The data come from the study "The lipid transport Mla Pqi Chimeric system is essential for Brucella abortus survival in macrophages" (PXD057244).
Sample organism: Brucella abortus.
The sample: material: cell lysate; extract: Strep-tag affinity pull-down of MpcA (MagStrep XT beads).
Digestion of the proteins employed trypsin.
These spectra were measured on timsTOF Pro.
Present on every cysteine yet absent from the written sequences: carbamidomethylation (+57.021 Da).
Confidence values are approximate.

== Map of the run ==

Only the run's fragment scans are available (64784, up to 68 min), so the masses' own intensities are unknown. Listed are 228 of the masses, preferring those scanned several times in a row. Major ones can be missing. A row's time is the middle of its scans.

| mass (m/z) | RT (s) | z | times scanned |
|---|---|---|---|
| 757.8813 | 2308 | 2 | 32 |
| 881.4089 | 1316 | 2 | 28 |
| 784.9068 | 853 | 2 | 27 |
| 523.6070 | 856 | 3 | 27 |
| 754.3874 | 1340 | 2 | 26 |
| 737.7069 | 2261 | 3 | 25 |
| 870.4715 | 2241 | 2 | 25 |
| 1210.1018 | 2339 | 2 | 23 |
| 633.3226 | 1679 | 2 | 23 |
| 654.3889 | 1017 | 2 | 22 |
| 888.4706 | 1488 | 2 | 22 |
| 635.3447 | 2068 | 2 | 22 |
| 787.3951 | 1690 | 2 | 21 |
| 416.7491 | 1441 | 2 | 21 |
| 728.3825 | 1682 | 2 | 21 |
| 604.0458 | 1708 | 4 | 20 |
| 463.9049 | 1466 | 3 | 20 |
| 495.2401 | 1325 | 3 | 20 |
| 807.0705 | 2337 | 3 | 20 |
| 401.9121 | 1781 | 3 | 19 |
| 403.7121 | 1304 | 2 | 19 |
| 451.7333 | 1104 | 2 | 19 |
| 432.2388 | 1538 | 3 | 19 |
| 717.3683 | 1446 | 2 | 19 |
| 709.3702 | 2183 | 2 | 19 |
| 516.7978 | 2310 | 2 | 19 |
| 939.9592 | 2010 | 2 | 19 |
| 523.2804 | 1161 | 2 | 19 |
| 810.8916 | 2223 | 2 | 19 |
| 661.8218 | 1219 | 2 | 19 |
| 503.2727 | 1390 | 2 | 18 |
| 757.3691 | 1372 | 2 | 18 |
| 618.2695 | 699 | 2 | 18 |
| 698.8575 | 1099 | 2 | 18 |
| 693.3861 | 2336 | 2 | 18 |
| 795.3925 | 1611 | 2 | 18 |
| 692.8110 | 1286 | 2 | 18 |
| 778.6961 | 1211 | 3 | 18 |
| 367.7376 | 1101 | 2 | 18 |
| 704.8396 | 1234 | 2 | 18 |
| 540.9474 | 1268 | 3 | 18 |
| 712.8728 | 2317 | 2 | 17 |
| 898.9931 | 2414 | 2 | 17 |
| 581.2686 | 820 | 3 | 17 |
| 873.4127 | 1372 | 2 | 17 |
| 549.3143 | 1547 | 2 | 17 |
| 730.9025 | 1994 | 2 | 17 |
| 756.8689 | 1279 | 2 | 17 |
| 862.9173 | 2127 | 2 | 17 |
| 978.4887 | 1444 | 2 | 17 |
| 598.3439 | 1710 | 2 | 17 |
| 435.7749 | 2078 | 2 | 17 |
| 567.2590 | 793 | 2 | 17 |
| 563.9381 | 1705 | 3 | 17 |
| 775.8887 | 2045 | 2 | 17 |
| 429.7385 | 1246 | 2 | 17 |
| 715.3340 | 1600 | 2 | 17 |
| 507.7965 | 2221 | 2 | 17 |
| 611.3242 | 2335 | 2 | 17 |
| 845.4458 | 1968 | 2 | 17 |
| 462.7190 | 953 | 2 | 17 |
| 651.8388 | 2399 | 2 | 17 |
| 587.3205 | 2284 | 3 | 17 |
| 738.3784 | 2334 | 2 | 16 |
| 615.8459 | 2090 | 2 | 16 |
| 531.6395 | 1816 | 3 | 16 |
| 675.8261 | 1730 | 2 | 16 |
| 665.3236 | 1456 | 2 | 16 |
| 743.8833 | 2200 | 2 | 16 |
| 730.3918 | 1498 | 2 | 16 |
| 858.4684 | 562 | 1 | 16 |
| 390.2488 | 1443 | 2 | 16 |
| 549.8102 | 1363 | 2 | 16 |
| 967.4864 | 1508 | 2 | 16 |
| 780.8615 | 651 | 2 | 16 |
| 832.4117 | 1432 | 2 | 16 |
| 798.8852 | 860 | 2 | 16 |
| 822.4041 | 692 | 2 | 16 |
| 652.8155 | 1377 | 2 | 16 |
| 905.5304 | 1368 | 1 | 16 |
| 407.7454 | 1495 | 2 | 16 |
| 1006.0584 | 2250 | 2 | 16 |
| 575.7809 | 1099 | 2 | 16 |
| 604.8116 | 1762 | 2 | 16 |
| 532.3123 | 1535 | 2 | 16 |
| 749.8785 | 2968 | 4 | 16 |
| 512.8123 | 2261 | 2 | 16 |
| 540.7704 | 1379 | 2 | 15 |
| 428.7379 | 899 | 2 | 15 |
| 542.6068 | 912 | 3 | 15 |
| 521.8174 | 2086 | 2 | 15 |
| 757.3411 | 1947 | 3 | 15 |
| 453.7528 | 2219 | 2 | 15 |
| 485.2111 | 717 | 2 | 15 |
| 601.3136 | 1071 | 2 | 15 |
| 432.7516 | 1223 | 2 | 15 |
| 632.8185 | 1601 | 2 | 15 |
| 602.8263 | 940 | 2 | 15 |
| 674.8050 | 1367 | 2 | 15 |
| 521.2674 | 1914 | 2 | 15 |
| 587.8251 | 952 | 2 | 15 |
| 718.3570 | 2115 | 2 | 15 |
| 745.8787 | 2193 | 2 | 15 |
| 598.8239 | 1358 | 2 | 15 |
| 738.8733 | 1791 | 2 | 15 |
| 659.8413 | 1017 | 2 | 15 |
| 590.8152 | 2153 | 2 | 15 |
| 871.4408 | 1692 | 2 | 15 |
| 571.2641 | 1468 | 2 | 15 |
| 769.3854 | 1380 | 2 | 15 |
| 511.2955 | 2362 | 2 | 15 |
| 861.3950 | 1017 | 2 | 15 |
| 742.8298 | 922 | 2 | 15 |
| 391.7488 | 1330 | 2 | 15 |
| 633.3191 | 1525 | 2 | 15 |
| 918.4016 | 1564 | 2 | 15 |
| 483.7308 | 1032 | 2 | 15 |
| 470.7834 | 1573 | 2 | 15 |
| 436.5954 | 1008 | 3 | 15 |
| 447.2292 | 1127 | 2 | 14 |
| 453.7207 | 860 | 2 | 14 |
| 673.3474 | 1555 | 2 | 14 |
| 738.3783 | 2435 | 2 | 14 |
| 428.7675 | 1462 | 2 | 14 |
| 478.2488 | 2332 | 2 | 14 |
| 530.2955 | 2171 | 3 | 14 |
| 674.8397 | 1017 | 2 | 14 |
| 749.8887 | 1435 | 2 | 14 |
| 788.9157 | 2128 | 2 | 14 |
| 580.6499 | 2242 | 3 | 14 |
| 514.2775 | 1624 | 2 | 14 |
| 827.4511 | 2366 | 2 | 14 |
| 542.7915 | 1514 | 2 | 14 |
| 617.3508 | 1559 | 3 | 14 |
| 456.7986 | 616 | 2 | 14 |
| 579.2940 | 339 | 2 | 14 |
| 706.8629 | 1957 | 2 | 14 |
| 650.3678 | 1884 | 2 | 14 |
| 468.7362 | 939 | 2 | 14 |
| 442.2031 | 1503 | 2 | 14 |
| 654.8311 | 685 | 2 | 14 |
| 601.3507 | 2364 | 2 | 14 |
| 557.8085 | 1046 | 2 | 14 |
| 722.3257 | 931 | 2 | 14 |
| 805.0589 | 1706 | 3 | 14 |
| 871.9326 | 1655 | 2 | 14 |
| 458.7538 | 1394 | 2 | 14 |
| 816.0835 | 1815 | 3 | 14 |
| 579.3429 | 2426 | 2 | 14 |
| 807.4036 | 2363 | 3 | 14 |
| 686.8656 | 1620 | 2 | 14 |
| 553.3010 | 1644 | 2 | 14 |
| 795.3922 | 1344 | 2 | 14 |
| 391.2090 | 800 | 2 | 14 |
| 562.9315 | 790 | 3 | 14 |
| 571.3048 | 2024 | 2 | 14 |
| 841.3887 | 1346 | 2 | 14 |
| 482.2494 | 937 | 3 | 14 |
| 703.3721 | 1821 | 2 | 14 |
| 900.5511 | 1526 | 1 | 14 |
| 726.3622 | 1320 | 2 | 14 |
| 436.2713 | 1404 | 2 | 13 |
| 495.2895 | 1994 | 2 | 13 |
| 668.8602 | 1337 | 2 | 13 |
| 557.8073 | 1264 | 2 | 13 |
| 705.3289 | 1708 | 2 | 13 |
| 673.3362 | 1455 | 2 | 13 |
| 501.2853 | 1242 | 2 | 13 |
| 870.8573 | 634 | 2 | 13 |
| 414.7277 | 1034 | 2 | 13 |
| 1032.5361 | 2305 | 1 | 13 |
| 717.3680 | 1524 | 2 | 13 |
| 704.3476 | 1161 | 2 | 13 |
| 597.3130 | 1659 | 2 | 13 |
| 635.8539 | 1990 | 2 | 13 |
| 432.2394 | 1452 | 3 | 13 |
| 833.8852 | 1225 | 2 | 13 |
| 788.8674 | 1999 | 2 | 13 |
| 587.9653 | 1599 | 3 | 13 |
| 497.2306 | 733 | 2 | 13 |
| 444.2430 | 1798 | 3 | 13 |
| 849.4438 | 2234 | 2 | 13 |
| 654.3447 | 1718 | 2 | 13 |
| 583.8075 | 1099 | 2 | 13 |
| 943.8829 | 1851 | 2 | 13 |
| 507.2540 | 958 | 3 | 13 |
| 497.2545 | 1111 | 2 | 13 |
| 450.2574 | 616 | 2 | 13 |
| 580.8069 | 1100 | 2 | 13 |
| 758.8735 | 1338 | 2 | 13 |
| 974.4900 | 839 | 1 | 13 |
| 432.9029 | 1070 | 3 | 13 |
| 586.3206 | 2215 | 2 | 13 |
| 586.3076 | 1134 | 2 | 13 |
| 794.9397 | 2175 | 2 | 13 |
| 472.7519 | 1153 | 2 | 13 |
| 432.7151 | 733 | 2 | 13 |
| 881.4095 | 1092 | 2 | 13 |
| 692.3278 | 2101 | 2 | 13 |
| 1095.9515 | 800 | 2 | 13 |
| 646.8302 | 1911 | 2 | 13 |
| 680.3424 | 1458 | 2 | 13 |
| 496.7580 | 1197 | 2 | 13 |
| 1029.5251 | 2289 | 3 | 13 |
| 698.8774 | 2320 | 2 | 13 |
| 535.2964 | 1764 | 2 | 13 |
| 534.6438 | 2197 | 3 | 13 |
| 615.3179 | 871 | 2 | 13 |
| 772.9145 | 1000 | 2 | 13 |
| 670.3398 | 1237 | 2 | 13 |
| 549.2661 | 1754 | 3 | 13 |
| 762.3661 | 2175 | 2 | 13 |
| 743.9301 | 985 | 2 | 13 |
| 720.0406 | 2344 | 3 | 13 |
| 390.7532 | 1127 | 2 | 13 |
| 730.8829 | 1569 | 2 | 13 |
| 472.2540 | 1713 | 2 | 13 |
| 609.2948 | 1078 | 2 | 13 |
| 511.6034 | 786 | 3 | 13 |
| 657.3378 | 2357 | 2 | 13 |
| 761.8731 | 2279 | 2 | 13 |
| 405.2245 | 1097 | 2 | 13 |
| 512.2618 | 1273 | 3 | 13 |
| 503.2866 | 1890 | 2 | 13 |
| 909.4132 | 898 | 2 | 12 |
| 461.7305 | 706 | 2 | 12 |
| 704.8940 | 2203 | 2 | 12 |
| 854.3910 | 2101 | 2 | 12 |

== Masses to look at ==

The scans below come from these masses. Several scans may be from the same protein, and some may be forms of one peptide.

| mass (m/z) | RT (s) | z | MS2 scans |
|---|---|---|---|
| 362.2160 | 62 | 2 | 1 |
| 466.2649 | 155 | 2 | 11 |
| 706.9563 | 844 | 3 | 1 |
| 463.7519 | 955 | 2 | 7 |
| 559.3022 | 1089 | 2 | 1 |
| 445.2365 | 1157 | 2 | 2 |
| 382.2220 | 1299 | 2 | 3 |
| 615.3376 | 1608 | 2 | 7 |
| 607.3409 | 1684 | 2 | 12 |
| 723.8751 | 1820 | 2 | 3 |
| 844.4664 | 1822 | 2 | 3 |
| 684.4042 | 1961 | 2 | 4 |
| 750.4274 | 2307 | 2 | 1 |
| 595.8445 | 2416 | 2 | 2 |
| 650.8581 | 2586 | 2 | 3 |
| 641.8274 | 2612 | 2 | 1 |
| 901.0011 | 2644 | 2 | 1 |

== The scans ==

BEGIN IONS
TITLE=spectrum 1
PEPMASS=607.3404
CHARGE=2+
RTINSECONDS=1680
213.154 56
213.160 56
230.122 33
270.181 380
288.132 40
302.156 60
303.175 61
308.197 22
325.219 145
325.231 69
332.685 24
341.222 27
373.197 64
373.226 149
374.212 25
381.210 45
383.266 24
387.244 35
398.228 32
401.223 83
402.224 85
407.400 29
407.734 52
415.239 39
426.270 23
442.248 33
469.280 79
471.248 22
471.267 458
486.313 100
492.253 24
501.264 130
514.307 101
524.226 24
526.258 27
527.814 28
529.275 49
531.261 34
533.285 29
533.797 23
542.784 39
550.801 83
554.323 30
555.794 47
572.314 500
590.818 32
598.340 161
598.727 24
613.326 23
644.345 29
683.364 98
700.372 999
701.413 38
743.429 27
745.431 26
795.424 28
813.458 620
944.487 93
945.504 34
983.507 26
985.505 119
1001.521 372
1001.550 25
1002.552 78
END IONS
Match: LVGMIQTPAQR - 0.99
Source protein: Large ribosomal subunit protein uL10 (rplJ, P41107)
Fragment ions: 303.175 = y2 | 374.212 = y3 | 471.267 = y4 | 572.314 = y5 | 700.372 = y6 | 813.458 = y7 | 944.487 = y8 | 1001.521 = y9 | 501.264 = y9++ | 550.801 = y10++ | 213.160 = b2 | 270.181 = b3 | 401.223 = b4 | 514.307 = b5 | 398.228 = y7-H2O++ | 983.507 = y9-H2O | 492.253 = y9-H2O++ | 373.226 = a4 | 486.313 = a5 | 598.340 = p-H2O++ | 302.156 = internal-GMI

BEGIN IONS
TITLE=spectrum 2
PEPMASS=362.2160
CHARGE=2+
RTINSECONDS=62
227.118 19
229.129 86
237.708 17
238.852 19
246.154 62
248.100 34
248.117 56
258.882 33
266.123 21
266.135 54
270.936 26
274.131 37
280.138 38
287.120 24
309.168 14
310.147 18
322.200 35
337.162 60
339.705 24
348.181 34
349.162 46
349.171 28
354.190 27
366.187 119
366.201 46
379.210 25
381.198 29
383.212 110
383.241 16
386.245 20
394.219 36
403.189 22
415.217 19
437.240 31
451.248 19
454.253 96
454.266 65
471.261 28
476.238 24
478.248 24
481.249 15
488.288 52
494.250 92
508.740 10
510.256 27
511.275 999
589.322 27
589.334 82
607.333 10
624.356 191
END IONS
Match: VIGAHAR - 0.99
Source protein: Large ribosomal subunit protein uL10 (rplJ, P41107)
Fragment ions: 246.154 = y2 | 383.212 = y3 | 454.253 = y4 | 511.275 = y5 | 624.356 = y6 | 229.129 = y2-NH3 | 366.187 = y3-NH3 | 494.250 = y5-NH3 | 607.333 = y6-NH3 | 266.123 = internal-GAH | 280.138 = internal-AHA | 337.162 = internal-GAHA | 379.210 = internal-IGAH

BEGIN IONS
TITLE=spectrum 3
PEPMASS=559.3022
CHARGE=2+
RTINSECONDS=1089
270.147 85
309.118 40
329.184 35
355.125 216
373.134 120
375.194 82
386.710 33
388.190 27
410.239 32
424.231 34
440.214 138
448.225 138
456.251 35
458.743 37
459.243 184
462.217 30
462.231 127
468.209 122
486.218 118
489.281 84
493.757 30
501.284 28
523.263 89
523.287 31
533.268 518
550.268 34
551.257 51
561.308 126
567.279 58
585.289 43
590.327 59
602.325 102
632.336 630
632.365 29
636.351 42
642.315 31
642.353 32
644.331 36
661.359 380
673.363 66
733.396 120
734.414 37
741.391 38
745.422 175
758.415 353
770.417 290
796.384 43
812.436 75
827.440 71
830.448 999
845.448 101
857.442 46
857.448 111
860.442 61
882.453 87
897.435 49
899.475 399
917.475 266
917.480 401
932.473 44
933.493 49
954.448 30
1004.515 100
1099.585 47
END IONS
Match: not identified
A peptide near this m/z would explain some peaks: EAGDIVASAER (2+), giving 373.134 = b4 | 462.231 = y4 | 486.218 = b5 | 533.268 = y5 | 585.289 = b6 | 632.336 = y6 | 745.422 = y7 | 860.442 = y8

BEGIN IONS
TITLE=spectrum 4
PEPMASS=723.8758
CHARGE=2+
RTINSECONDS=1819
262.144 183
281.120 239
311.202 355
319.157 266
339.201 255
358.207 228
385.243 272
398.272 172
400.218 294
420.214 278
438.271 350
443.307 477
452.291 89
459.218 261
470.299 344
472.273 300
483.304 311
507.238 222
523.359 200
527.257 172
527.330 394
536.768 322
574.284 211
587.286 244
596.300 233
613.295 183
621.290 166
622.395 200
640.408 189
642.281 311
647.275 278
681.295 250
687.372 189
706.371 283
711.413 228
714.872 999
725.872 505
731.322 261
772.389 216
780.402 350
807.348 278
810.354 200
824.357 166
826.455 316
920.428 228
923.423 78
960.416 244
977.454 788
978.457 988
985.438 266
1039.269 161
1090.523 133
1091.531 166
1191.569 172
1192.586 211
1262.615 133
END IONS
Match: ALATLGLDANSTGDK - 0.99
Source protein: DnaJ domain protein (BruAb1_1999, Q57AN3)
Fragment ions: 262.144 = y2 | 319.157 = y3 | 420.214 = y4 | 507.238 = y5 | 621.290 = y6 | 807.348 = y8 | 920.428 = y9 | 977.454 = y10 | 1090.523 = y11 | 1191.569 = y12 | 596.300 = y12++ | 1262.615 = y13 | 470.299 = b5 | 640.408 = b7 | 826.455 = b9 | 960.416 = y10-NH3 | 536.768 = y11-H2O++ | 587.286 = y12-H2O++ | 339.201 = b4-H2O | 452.291 = b5-H2O | 622.395 = b7-H2O | 714.872 = p-H2O++ | 385.243 = internal-TLGL | 1091.531 = y11 isotope

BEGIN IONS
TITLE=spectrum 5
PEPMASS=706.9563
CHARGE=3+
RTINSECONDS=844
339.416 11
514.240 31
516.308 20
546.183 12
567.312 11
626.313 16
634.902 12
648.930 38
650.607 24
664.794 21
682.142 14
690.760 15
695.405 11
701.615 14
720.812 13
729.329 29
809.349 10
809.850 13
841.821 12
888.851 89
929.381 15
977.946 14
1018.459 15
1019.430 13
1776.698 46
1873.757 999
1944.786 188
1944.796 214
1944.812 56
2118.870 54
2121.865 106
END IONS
Match: SSAPCCQWDGCDKPGTHR - 0.90
Source protein: DnaJ domain protein (BruAb1_1999, Q57AN3)
Fragment ions: 514.240 = y9++ | 664.794 = y11++ | 1776.698 = y14 | 888.851 = y14++ | 1873.757 = y15 | 1944.786 = y16 | 648.930 = y16+++ | 546.183 = internal-PCCQ

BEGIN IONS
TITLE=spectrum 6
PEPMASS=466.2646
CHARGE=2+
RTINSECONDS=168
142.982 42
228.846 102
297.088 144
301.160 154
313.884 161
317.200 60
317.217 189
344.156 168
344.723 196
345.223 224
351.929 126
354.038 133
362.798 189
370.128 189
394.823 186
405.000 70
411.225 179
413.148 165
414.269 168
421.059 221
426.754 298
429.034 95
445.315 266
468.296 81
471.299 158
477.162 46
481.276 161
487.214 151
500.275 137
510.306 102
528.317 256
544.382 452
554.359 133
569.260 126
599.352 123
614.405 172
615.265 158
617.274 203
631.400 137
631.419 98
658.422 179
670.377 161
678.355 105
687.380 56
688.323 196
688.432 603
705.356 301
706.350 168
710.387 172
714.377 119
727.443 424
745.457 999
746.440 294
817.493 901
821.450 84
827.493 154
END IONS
Match: DAGGSVKVAK - 0.99
Source protein: Large ribosomal subunit protein uL10 (rplJ, P41107)
Fragment ions: 317.217 = y3 | 445.315 = y4 | 544.382 = y5 | 631.419 = y6 | 688.432 = y7 | 344.723 = y7++ | 745.457 = y8 | 487.214 = b6 | 714.377 = b8 | 727.443 = y8-H2O | 414.269 = internal-SVKV

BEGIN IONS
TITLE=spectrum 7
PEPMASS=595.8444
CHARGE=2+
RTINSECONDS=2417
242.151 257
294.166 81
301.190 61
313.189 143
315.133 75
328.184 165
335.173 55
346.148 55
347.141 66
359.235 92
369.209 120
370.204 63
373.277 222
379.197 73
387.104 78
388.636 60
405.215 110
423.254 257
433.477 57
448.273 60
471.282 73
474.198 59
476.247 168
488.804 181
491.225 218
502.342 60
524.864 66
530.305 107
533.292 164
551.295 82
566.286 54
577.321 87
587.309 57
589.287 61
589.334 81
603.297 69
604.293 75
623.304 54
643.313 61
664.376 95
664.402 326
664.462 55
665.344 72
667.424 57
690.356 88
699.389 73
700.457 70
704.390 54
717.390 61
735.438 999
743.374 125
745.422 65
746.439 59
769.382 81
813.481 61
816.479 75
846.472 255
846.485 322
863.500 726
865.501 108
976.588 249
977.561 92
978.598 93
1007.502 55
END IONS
Match: DVIQAYQLLK - 0.99
Source protein: DnaJ domain protein (BruAb1_1999, Q57AN3)
Fragment ions: 373.277 = y3 | 664.402 = y5 | 735.438 = y6 | 863.500 = y7 | 976.588 = y8 | 488.804 = y8++ | 328.184 = b3 | 690.356 = b6 | 846.472 = y7-NH3 | 313.189 = internal-IQA | 405.215 = internal-YQL | 476.247 = internal-IQAY | 491.225 = internal-QAYQ

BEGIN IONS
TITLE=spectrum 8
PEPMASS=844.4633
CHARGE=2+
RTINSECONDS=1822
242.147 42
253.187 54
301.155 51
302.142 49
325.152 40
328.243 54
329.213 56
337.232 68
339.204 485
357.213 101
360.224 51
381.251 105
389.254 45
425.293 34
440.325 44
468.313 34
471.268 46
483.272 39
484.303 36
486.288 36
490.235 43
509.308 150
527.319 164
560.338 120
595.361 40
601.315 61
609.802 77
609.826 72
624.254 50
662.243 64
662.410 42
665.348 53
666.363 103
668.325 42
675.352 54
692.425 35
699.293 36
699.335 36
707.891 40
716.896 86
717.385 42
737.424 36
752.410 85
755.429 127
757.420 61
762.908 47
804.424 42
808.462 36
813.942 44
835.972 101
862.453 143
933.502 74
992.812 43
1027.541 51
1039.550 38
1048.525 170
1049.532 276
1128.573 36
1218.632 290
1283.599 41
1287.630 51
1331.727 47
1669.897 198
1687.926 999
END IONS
Relative to scan 4, this peptide measures about 241.17 Da heavier. Moved by the same mass: that scan's y3 to 560.338 (y5 here), y6 to 862.453 (y8 here), y8 to 1048.525 (y10 here), y10 to 1218.632 (y12 here), y11 to 1331.727 (y13 here).
Match: ALATLGLDANSTGDKIK - 0.99
Source protein: DnaJ domain protein (BruAb1_1999, Q57AN3)
Fragment ions: 560.338 = y5 | 862.453 = y8 | 933.502 = y9 | 1048.525 = y10 | 1218.632 = y12 | 609.826 = y12++ | 1331.727 = y13 | 666.363 = y13++ | 752.410 = y15++ | 357.213 = b4 | 527.319 = b6 | 755.429 = b8 | 1027.541 = b11 | 486.288 = y4-NH3 | 601.315 = y12-NH3++ | 339.204 = b4-H2O | 509.308 = b6-H2O | 737.424 = b8-H2O | 808.462 = b9-H2O | 1283.599 = b14-NH3 | 762.908 = b16-NH3++ | 1687.926 = p

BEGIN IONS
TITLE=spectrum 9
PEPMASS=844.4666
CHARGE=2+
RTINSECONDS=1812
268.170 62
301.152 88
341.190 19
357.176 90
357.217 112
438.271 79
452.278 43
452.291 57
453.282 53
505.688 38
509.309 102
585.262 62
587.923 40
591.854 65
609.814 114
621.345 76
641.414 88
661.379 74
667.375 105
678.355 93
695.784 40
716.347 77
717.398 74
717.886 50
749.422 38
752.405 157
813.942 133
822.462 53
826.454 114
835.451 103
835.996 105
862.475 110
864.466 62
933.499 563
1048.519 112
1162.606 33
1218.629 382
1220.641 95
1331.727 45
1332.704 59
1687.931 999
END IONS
The same precursor as scan 8 and at about the same time. The peaks in common include that scan's b4, y9, y10, y12, y12++, y13 and y15++.
Match: ALATLGLDANSTGDKIK - 0.90
Source protein: DnaJ domain protein (BruAb1_1999, Q57AN3)
Fragment ions: 661.379 = y6 | 862.475 = y8 | 933.499 = y9 | 1048.519 = y10 | 1218.629 = y12 | 609.814 = y12++ | 1331.727 = y13 | 752.405 = y15++ | 357.217 = b4 | 826.454 = b9 | 452.291 = b5-H2O | 509.309 = b6-H2O | 835.451 = p-H2O++ | 301.152 = internal-GDK | 357.176 = internal-GLDA

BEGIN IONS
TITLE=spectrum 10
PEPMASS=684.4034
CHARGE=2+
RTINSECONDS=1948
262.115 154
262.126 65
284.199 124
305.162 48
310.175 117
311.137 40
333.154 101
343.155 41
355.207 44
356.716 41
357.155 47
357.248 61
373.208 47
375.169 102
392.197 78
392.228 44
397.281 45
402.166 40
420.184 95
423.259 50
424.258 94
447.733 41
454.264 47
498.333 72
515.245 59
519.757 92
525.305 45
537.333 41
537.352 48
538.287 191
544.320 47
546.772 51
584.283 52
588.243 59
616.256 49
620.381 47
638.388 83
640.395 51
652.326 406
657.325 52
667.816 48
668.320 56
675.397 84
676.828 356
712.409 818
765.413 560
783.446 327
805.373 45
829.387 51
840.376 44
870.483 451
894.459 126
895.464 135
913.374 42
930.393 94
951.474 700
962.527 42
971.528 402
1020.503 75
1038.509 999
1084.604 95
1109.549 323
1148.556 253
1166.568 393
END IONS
Match: LAVLTSAPAGQIAR - 0.90
Source protein: Large ribosomal subunit protein uL10 (rplJ, P41107)
Fragment ions: 544.320 = y5 | 712.409 = y7 | 783.446 = y8 | 392.228 = y8++ | 870.483 = y9 | 971.528 = y10 | 1084.604 = y11 | 284.199 = b3 | 397.281 = b4 | 498.333 = b5 | 638.388 = b7-H2O | 675.397 = p-H2O++ | 373.208 = internal-LTSA

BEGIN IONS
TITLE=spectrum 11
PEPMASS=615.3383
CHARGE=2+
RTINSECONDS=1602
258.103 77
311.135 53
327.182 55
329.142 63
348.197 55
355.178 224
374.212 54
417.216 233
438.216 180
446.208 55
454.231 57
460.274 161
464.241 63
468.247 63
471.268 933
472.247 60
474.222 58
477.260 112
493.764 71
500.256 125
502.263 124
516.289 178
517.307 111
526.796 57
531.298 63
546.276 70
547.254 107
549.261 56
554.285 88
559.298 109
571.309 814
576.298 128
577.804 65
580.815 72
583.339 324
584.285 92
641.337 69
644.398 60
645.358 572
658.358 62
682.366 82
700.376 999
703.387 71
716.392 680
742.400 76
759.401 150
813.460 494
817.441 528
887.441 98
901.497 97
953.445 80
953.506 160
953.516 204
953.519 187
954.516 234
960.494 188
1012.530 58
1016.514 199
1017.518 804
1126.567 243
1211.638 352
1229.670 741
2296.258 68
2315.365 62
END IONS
Relative to scan 1, the neutral mass is about 16.00 Da heavier. Shared peaks include scan 1's y3, y4, y6 and y7. Shifted by that mass: scan 1's b4 to 417.216, y8 to 960.494, y9 to 1017.518.
Match: LVGM[Oxidation]IQTPAQR - 0.99
Source protein: Large ribosomal subunit protein uL10 (rplJ, P41107)
Fragment ions: 374.212 = y3 | 471.268 = y4 | 700.376 = y6 | 813.460 = y7 | 960.494 = y8 | 1017.518 = y9 | 417.216 = b4 | 658.358 = b6 | 759.401 = b7 | 682.366 = y6-H2O | 953.519 = y9-CH4SO | 500.256 = y9-H2O++ | 641.337 = b6-NH3 | 583.339 = p-CH4SO++ | 1229.670 = p | 446.208 = internal-GM[Oxidation]IQ

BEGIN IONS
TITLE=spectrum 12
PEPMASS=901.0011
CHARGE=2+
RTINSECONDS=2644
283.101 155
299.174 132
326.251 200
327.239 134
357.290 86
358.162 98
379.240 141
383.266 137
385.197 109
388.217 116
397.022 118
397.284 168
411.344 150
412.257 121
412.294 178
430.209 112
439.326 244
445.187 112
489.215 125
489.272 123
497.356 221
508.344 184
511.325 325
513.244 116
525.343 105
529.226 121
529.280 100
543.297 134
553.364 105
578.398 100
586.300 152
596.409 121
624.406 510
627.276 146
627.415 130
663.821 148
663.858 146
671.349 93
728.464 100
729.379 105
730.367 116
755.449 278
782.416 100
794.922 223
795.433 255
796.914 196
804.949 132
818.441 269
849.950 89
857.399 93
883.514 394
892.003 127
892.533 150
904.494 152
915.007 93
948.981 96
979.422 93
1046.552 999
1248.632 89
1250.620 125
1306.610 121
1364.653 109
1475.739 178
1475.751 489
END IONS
Match: LVILGGAMGATTLNADGVK - 0.90
Source protein: Large ribosomal subunit protein uL10 (rplJ, P41107)
Fragment ions: 489.272 = y5 | 1046.552 = y11 | 1248.632 = y13 | 1475.751 = y16 | 794.922 = y17++ | 439.326 = b4 | 553.364 = b6 | 624.406 = b7 | 755.449 = b8 | 883.514 = b10 | 729.379 = y16-H2O++ | 596.409 = a7 | 892.003 = p-H2O++ | 299.174 = internal-LNA | 383.266 = internal-VILG

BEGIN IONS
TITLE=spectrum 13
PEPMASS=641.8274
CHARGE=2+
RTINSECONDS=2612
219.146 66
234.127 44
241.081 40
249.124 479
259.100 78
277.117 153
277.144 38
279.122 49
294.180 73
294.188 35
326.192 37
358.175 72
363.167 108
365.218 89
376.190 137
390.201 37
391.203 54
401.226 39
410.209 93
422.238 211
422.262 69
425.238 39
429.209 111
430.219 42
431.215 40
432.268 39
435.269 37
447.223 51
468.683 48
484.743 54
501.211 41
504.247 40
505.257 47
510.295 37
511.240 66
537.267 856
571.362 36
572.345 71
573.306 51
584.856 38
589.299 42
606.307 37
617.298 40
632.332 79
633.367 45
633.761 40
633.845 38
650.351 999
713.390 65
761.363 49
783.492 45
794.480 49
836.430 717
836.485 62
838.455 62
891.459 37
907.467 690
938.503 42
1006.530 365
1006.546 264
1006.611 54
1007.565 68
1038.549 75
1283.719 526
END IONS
Match: EFVAWLN[Deamidated]GAFK - 0.99
Source protein: Large ribosomal subunit protein uL10 (rplJ, P41107)
Fragment ions: 294.180 = y2 | 365.218 = y3 | 422.238 = y4 | 537.267 = y5 | 650.351 = y6 | 836.430 = y7 | 907.467 = y8 | 1006.530 = y9 | 277.117 = b2 | 376.190 = b3 | 447.223 = b4 | 410.209 = y7-NH3++ | 358.175 = b3-H2O | 429.209 = b4-H2O | 249.124 = a2

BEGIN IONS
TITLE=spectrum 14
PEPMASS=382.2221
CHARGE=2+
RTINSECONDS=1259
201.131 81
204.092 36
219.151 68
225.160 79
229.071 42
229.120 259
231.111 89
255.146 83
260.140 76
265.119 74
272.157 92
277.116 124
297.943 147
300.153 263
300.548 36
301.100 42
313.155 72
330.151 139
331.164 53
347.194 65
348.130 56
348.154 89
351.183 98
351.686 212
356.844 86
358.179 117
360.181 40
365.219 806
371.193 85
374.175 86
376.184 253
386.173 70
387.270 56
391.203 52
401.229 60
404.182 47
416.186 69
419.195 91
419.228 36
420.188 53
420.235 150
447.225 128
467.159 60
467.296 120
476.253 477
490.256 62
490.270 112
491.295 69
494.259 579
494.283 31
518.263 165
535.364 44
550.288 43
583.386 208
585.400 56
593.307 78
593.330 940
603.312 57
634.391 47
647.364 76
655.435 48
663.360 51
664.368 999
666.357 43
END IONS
Match: VAVEFAK - 0.75
Source protein: Large ribosomal subunit protein uL10 (rplJ, P41107), if the peptide is right
Fragment ions: 365.219 = y3 | 494.259 = y4 | 593.330 = y5 | 664.368 = y6 | 476.253 = y4-H2O | 229.120 = internal-VE | 277.116 = internal-EF | 300.153 = internal-AVE | 348.154 = internal-EFA | 358.179 = internal-VEF-H2O | 376.184 = internal-VEF | 447.225 = internal-AVEF

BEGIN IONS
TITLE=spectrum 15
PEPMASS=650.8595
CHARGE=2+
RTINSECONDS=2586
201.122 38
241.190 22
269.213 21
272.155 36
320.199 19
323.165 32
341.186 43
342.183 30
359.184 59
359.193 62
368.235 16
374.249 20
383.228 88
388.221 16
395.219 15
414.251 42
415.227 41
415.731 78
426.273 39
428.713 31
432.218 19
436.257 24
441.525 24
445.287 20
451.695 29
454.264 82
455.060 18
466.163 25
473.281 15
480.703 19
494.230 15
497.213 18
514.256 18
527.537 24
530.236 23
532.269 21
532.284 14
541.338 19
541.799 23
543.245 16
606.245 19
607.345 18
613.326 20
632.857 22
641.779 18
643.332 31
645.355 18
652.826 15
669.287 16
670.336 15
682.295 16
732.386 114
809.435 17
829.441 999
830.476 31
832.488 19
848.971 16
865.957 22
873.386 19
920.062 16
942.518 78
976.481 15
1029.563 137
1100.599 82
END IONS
Match: SLASLPSLDELR - 0.99
Source protein: Large ribosomal subunit protein uL10 (rplJ, P41107)
Fragment ions: 532.269 = y4 | 645.355 = y5 | 732.386 = y6 | 829.441 = y7 | 415.227 = y7++ | 942.518 = y8 | 1029.563 = y9 | 1100.599 = y10 | 607.345 = y11++ | 201.122 = b2 | 272.155 = b3 | 359.193 = b4 | 514.256 = y4-H2O | 541.799 = y10-H2O++ | 341.186 = b4-H2O | 454.264 = b5-H2O

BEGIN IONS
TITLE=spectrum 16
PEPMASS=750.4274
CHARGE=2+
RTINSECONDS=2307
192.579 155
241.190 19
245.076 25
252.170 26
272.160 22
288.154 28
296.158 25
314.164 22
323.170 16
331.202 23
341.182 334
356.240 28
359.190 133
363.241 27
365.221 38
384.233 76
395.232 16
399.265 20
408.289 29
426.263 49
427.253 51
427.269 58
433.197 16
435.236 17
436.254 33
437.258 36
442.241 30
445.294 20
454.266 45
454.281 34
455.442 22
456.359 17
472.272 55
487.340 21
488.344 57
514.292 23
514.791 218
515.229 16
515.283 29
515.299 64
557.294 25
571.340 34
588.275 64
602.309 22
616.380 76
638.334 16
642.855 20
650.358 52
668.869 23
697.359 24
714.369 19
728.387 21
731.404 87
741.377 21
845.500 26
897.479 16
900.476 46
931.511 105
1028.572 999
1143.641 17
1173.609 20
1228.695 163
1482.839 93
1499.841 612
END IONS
Against scan 15, the neutral mass is about 199.14 Da heavier. Recurring here: scan 15's b3 and b4. Shifted by that mass, divided by the ion's charge: that scan's y4 to 731.404 (y6 here), y6 to 931.511 (y8 here), y7 to 1028.572 (y9 here), y7++ to 514.791 (y9++ here), y9 to 1228.695 (y11 here).
Match: SLASLPSLDELRAK - 0.99
Source protein: Large ribosomal subunit protein uL10 (rplJ, P41107)
Fragment ions: 487.340 = y4 | 616.380 = y5 | 731.404 = y6 | 931.511 = y8 | 1028.572 = y9 | 514.791 = y9++ | 571.340 = y10++ | 1228.695 = y11 | 650.358 = y12++ | 272.160 = b3 | 359.190 = b4 | 472.272 = b5 | 356.240 = y3-H2O | 714.369 = y6-NH3 | 341.182 = b4-H2O | 454.266 = b5-H2O | 668.869 = b13-NH3++ | 1499.841 = p | 245.076 = internal-DE

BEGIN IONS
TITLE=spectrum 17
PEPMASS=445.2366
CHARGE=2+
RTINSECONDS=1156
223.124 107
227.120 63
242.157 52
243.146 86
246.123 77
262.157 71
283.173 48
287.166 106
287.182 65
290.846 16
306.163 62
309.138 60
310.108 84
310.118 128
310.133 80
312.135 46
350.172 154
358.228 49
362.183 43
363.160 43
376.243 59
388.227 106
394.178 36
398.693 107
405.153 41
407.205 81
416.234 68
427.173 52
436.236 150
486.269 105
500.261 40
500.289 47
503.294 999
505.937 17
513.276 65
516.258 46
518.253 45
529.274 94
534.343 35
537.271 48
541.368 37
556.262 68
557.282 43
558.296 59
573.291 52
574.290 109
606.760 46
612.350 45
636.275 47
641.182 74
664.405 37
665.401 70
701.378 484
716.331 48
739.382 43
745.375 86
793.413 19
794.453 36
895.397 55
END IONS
Match: unassigned

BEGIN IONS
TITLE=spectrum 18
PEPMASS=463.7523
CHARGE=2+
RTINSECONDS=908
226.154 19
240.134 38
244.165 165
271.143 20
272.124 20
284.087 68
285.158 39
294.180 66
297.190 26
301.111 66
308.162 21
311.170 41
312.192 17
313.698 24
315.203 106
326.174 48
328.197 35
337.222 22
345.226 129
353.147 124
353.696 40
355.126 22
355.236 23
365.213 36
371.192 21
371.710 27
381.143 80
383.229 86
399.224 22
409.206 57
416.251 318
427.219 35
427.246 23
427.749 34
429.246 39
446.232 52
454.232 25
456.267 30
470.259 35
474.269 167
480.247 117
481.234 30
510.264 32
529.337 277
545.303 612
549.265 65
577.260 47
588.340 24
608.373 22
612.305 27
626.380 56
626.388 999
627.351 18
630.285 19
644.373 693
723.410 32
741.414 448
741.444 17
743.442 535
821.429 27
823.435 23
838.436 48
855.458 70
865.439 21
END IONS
Match: ANDPITAPK - 0.99
Source protein: Large ribosomal subunit protein uL10 (rplJ, P41107)
Fragment ions: 244.165 = y2 | 315.203 = y3 | 416.251 = y4 | 529.337 = y5 | 626.388 = y6 | 313.698 = y6++ | 741.414 = y7 | 855.458 = y8 | 301.111 = b3 | 612.305 = b6 | 226.154 = y2-H2O | 399.224 = y4-NH3 | 608.373 = y6-H2O | 723.410 = y7-H2O | 838.436 = y8-NH3 | 284.087 = b3-NH3 | 381.143 = b4-NH3 | 294.180 = internal-PIT-H2O | 312.192 = internal-PIT | 326.174 = internal-DPI | 383.229 = internal-PITA | 427.219 = internal-DPIT

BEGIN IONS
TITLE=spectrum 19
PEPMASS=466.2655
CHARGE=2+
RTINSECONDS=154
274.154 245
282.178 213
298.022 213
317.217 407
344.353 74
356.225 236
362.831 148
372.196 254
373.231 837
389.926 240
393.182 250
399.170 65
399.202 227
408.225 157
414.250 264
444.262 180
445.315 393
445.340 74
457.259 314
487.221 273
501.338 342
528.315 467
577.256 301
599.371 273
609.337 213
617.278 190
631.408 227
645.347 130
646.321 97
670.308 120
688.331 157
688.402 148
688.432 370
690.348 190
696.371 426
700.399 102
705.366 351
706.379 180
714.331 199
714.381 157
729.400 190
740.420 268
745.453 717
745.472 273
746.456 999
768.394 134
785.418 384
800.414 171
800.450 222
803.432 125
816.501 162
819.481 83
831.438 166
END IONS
Same precursor as scan 6 and at about the same time. The peaks in common include scan 6's b6, b8, y3, y4, y6, y7 and y8.
Match: DAGGSVKVAK - 0.99
Source protein: Large ribosomal subunit protein uL10 (rplJ, P41107)
Fragment ions: 317.217 = y3 | 445.315 = y4 | 631.408 = y6 | 688.432 = y7 | 745.453 = y8 | 373.231 = y8++ | 816.501 = y9 | 487.221 = b6 | 714.381 = b8 | 785.418 = b9 | 696.371 = b8-H2O | 768.394 = b9-NH3 | 457.259 = p-H2O++

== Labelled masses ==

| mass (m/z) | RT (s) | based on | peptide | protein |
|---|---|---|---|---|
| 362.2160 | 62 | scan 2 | VIGAHAR | rplJ |
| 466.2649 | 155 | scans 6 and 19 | DAGGSVKVAK | rplJ |
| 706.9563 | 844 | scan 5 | SSAPCCQWDGCDKPGTHR | DnaJ domain protein (Q57AN3) |
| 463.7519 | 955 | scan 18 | ANDPITAPK | rplJ |
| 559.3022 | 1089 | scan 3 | unassigned | - |
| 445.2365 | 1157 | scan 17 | unassigned | - |
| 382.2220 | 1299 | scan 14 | VAVEFAK (uncertain) | rplJ, if the peptide is right |
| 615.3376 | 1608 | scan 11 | LVGM[Oxidation]IQTPAQR | rplJ |
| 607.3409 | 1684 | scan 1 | LVGMIQTPAQR | rplJ |
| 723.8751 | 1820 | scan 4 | ALATLGLDANSTGDK | DnaJ domain protein (Q57AN3) |
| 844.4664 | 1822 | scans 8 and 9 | ALATLGLDANSTGDKIK | DnaJ domain protein (Q57AN3) |
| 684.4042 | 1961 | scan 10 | LAVLTSAPAGQIAR | rplJ |
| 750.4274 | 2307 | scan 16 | SLASLPSLDELRAK | rplJ |
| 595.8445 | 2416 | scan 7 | DVIQAYQLLK | DnaJ domain protein (Q57AN3) |
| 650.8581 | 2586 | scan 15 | SLASLPSLDELR | rplJ |
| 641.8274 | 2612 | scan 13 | EFVAWLN[Deamidated]GAFK | rplJ |
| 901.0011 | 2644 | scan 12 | LVILGGAMGATTLNADGVK | rplJ |

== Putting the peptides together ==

- Scans 1, 2, 6, 10, 11, 12, 13, 15, 16, 18 and 19: 9 peptides of Large ribosomal subunit protein uL10 (rplJ, P41107). These scans cover residues 8-18, 45-54, 83-91 and 103-167 of its 172 residues. Scan 14 may belong here too.
- Scans 4, 5, 7, 8 and 9: 4 peptides of DnaJ domain protein (BruAb1_1999, Q57AN3). These scans cover residues 23-40, 152-168 and 195-204 of its 209 residues.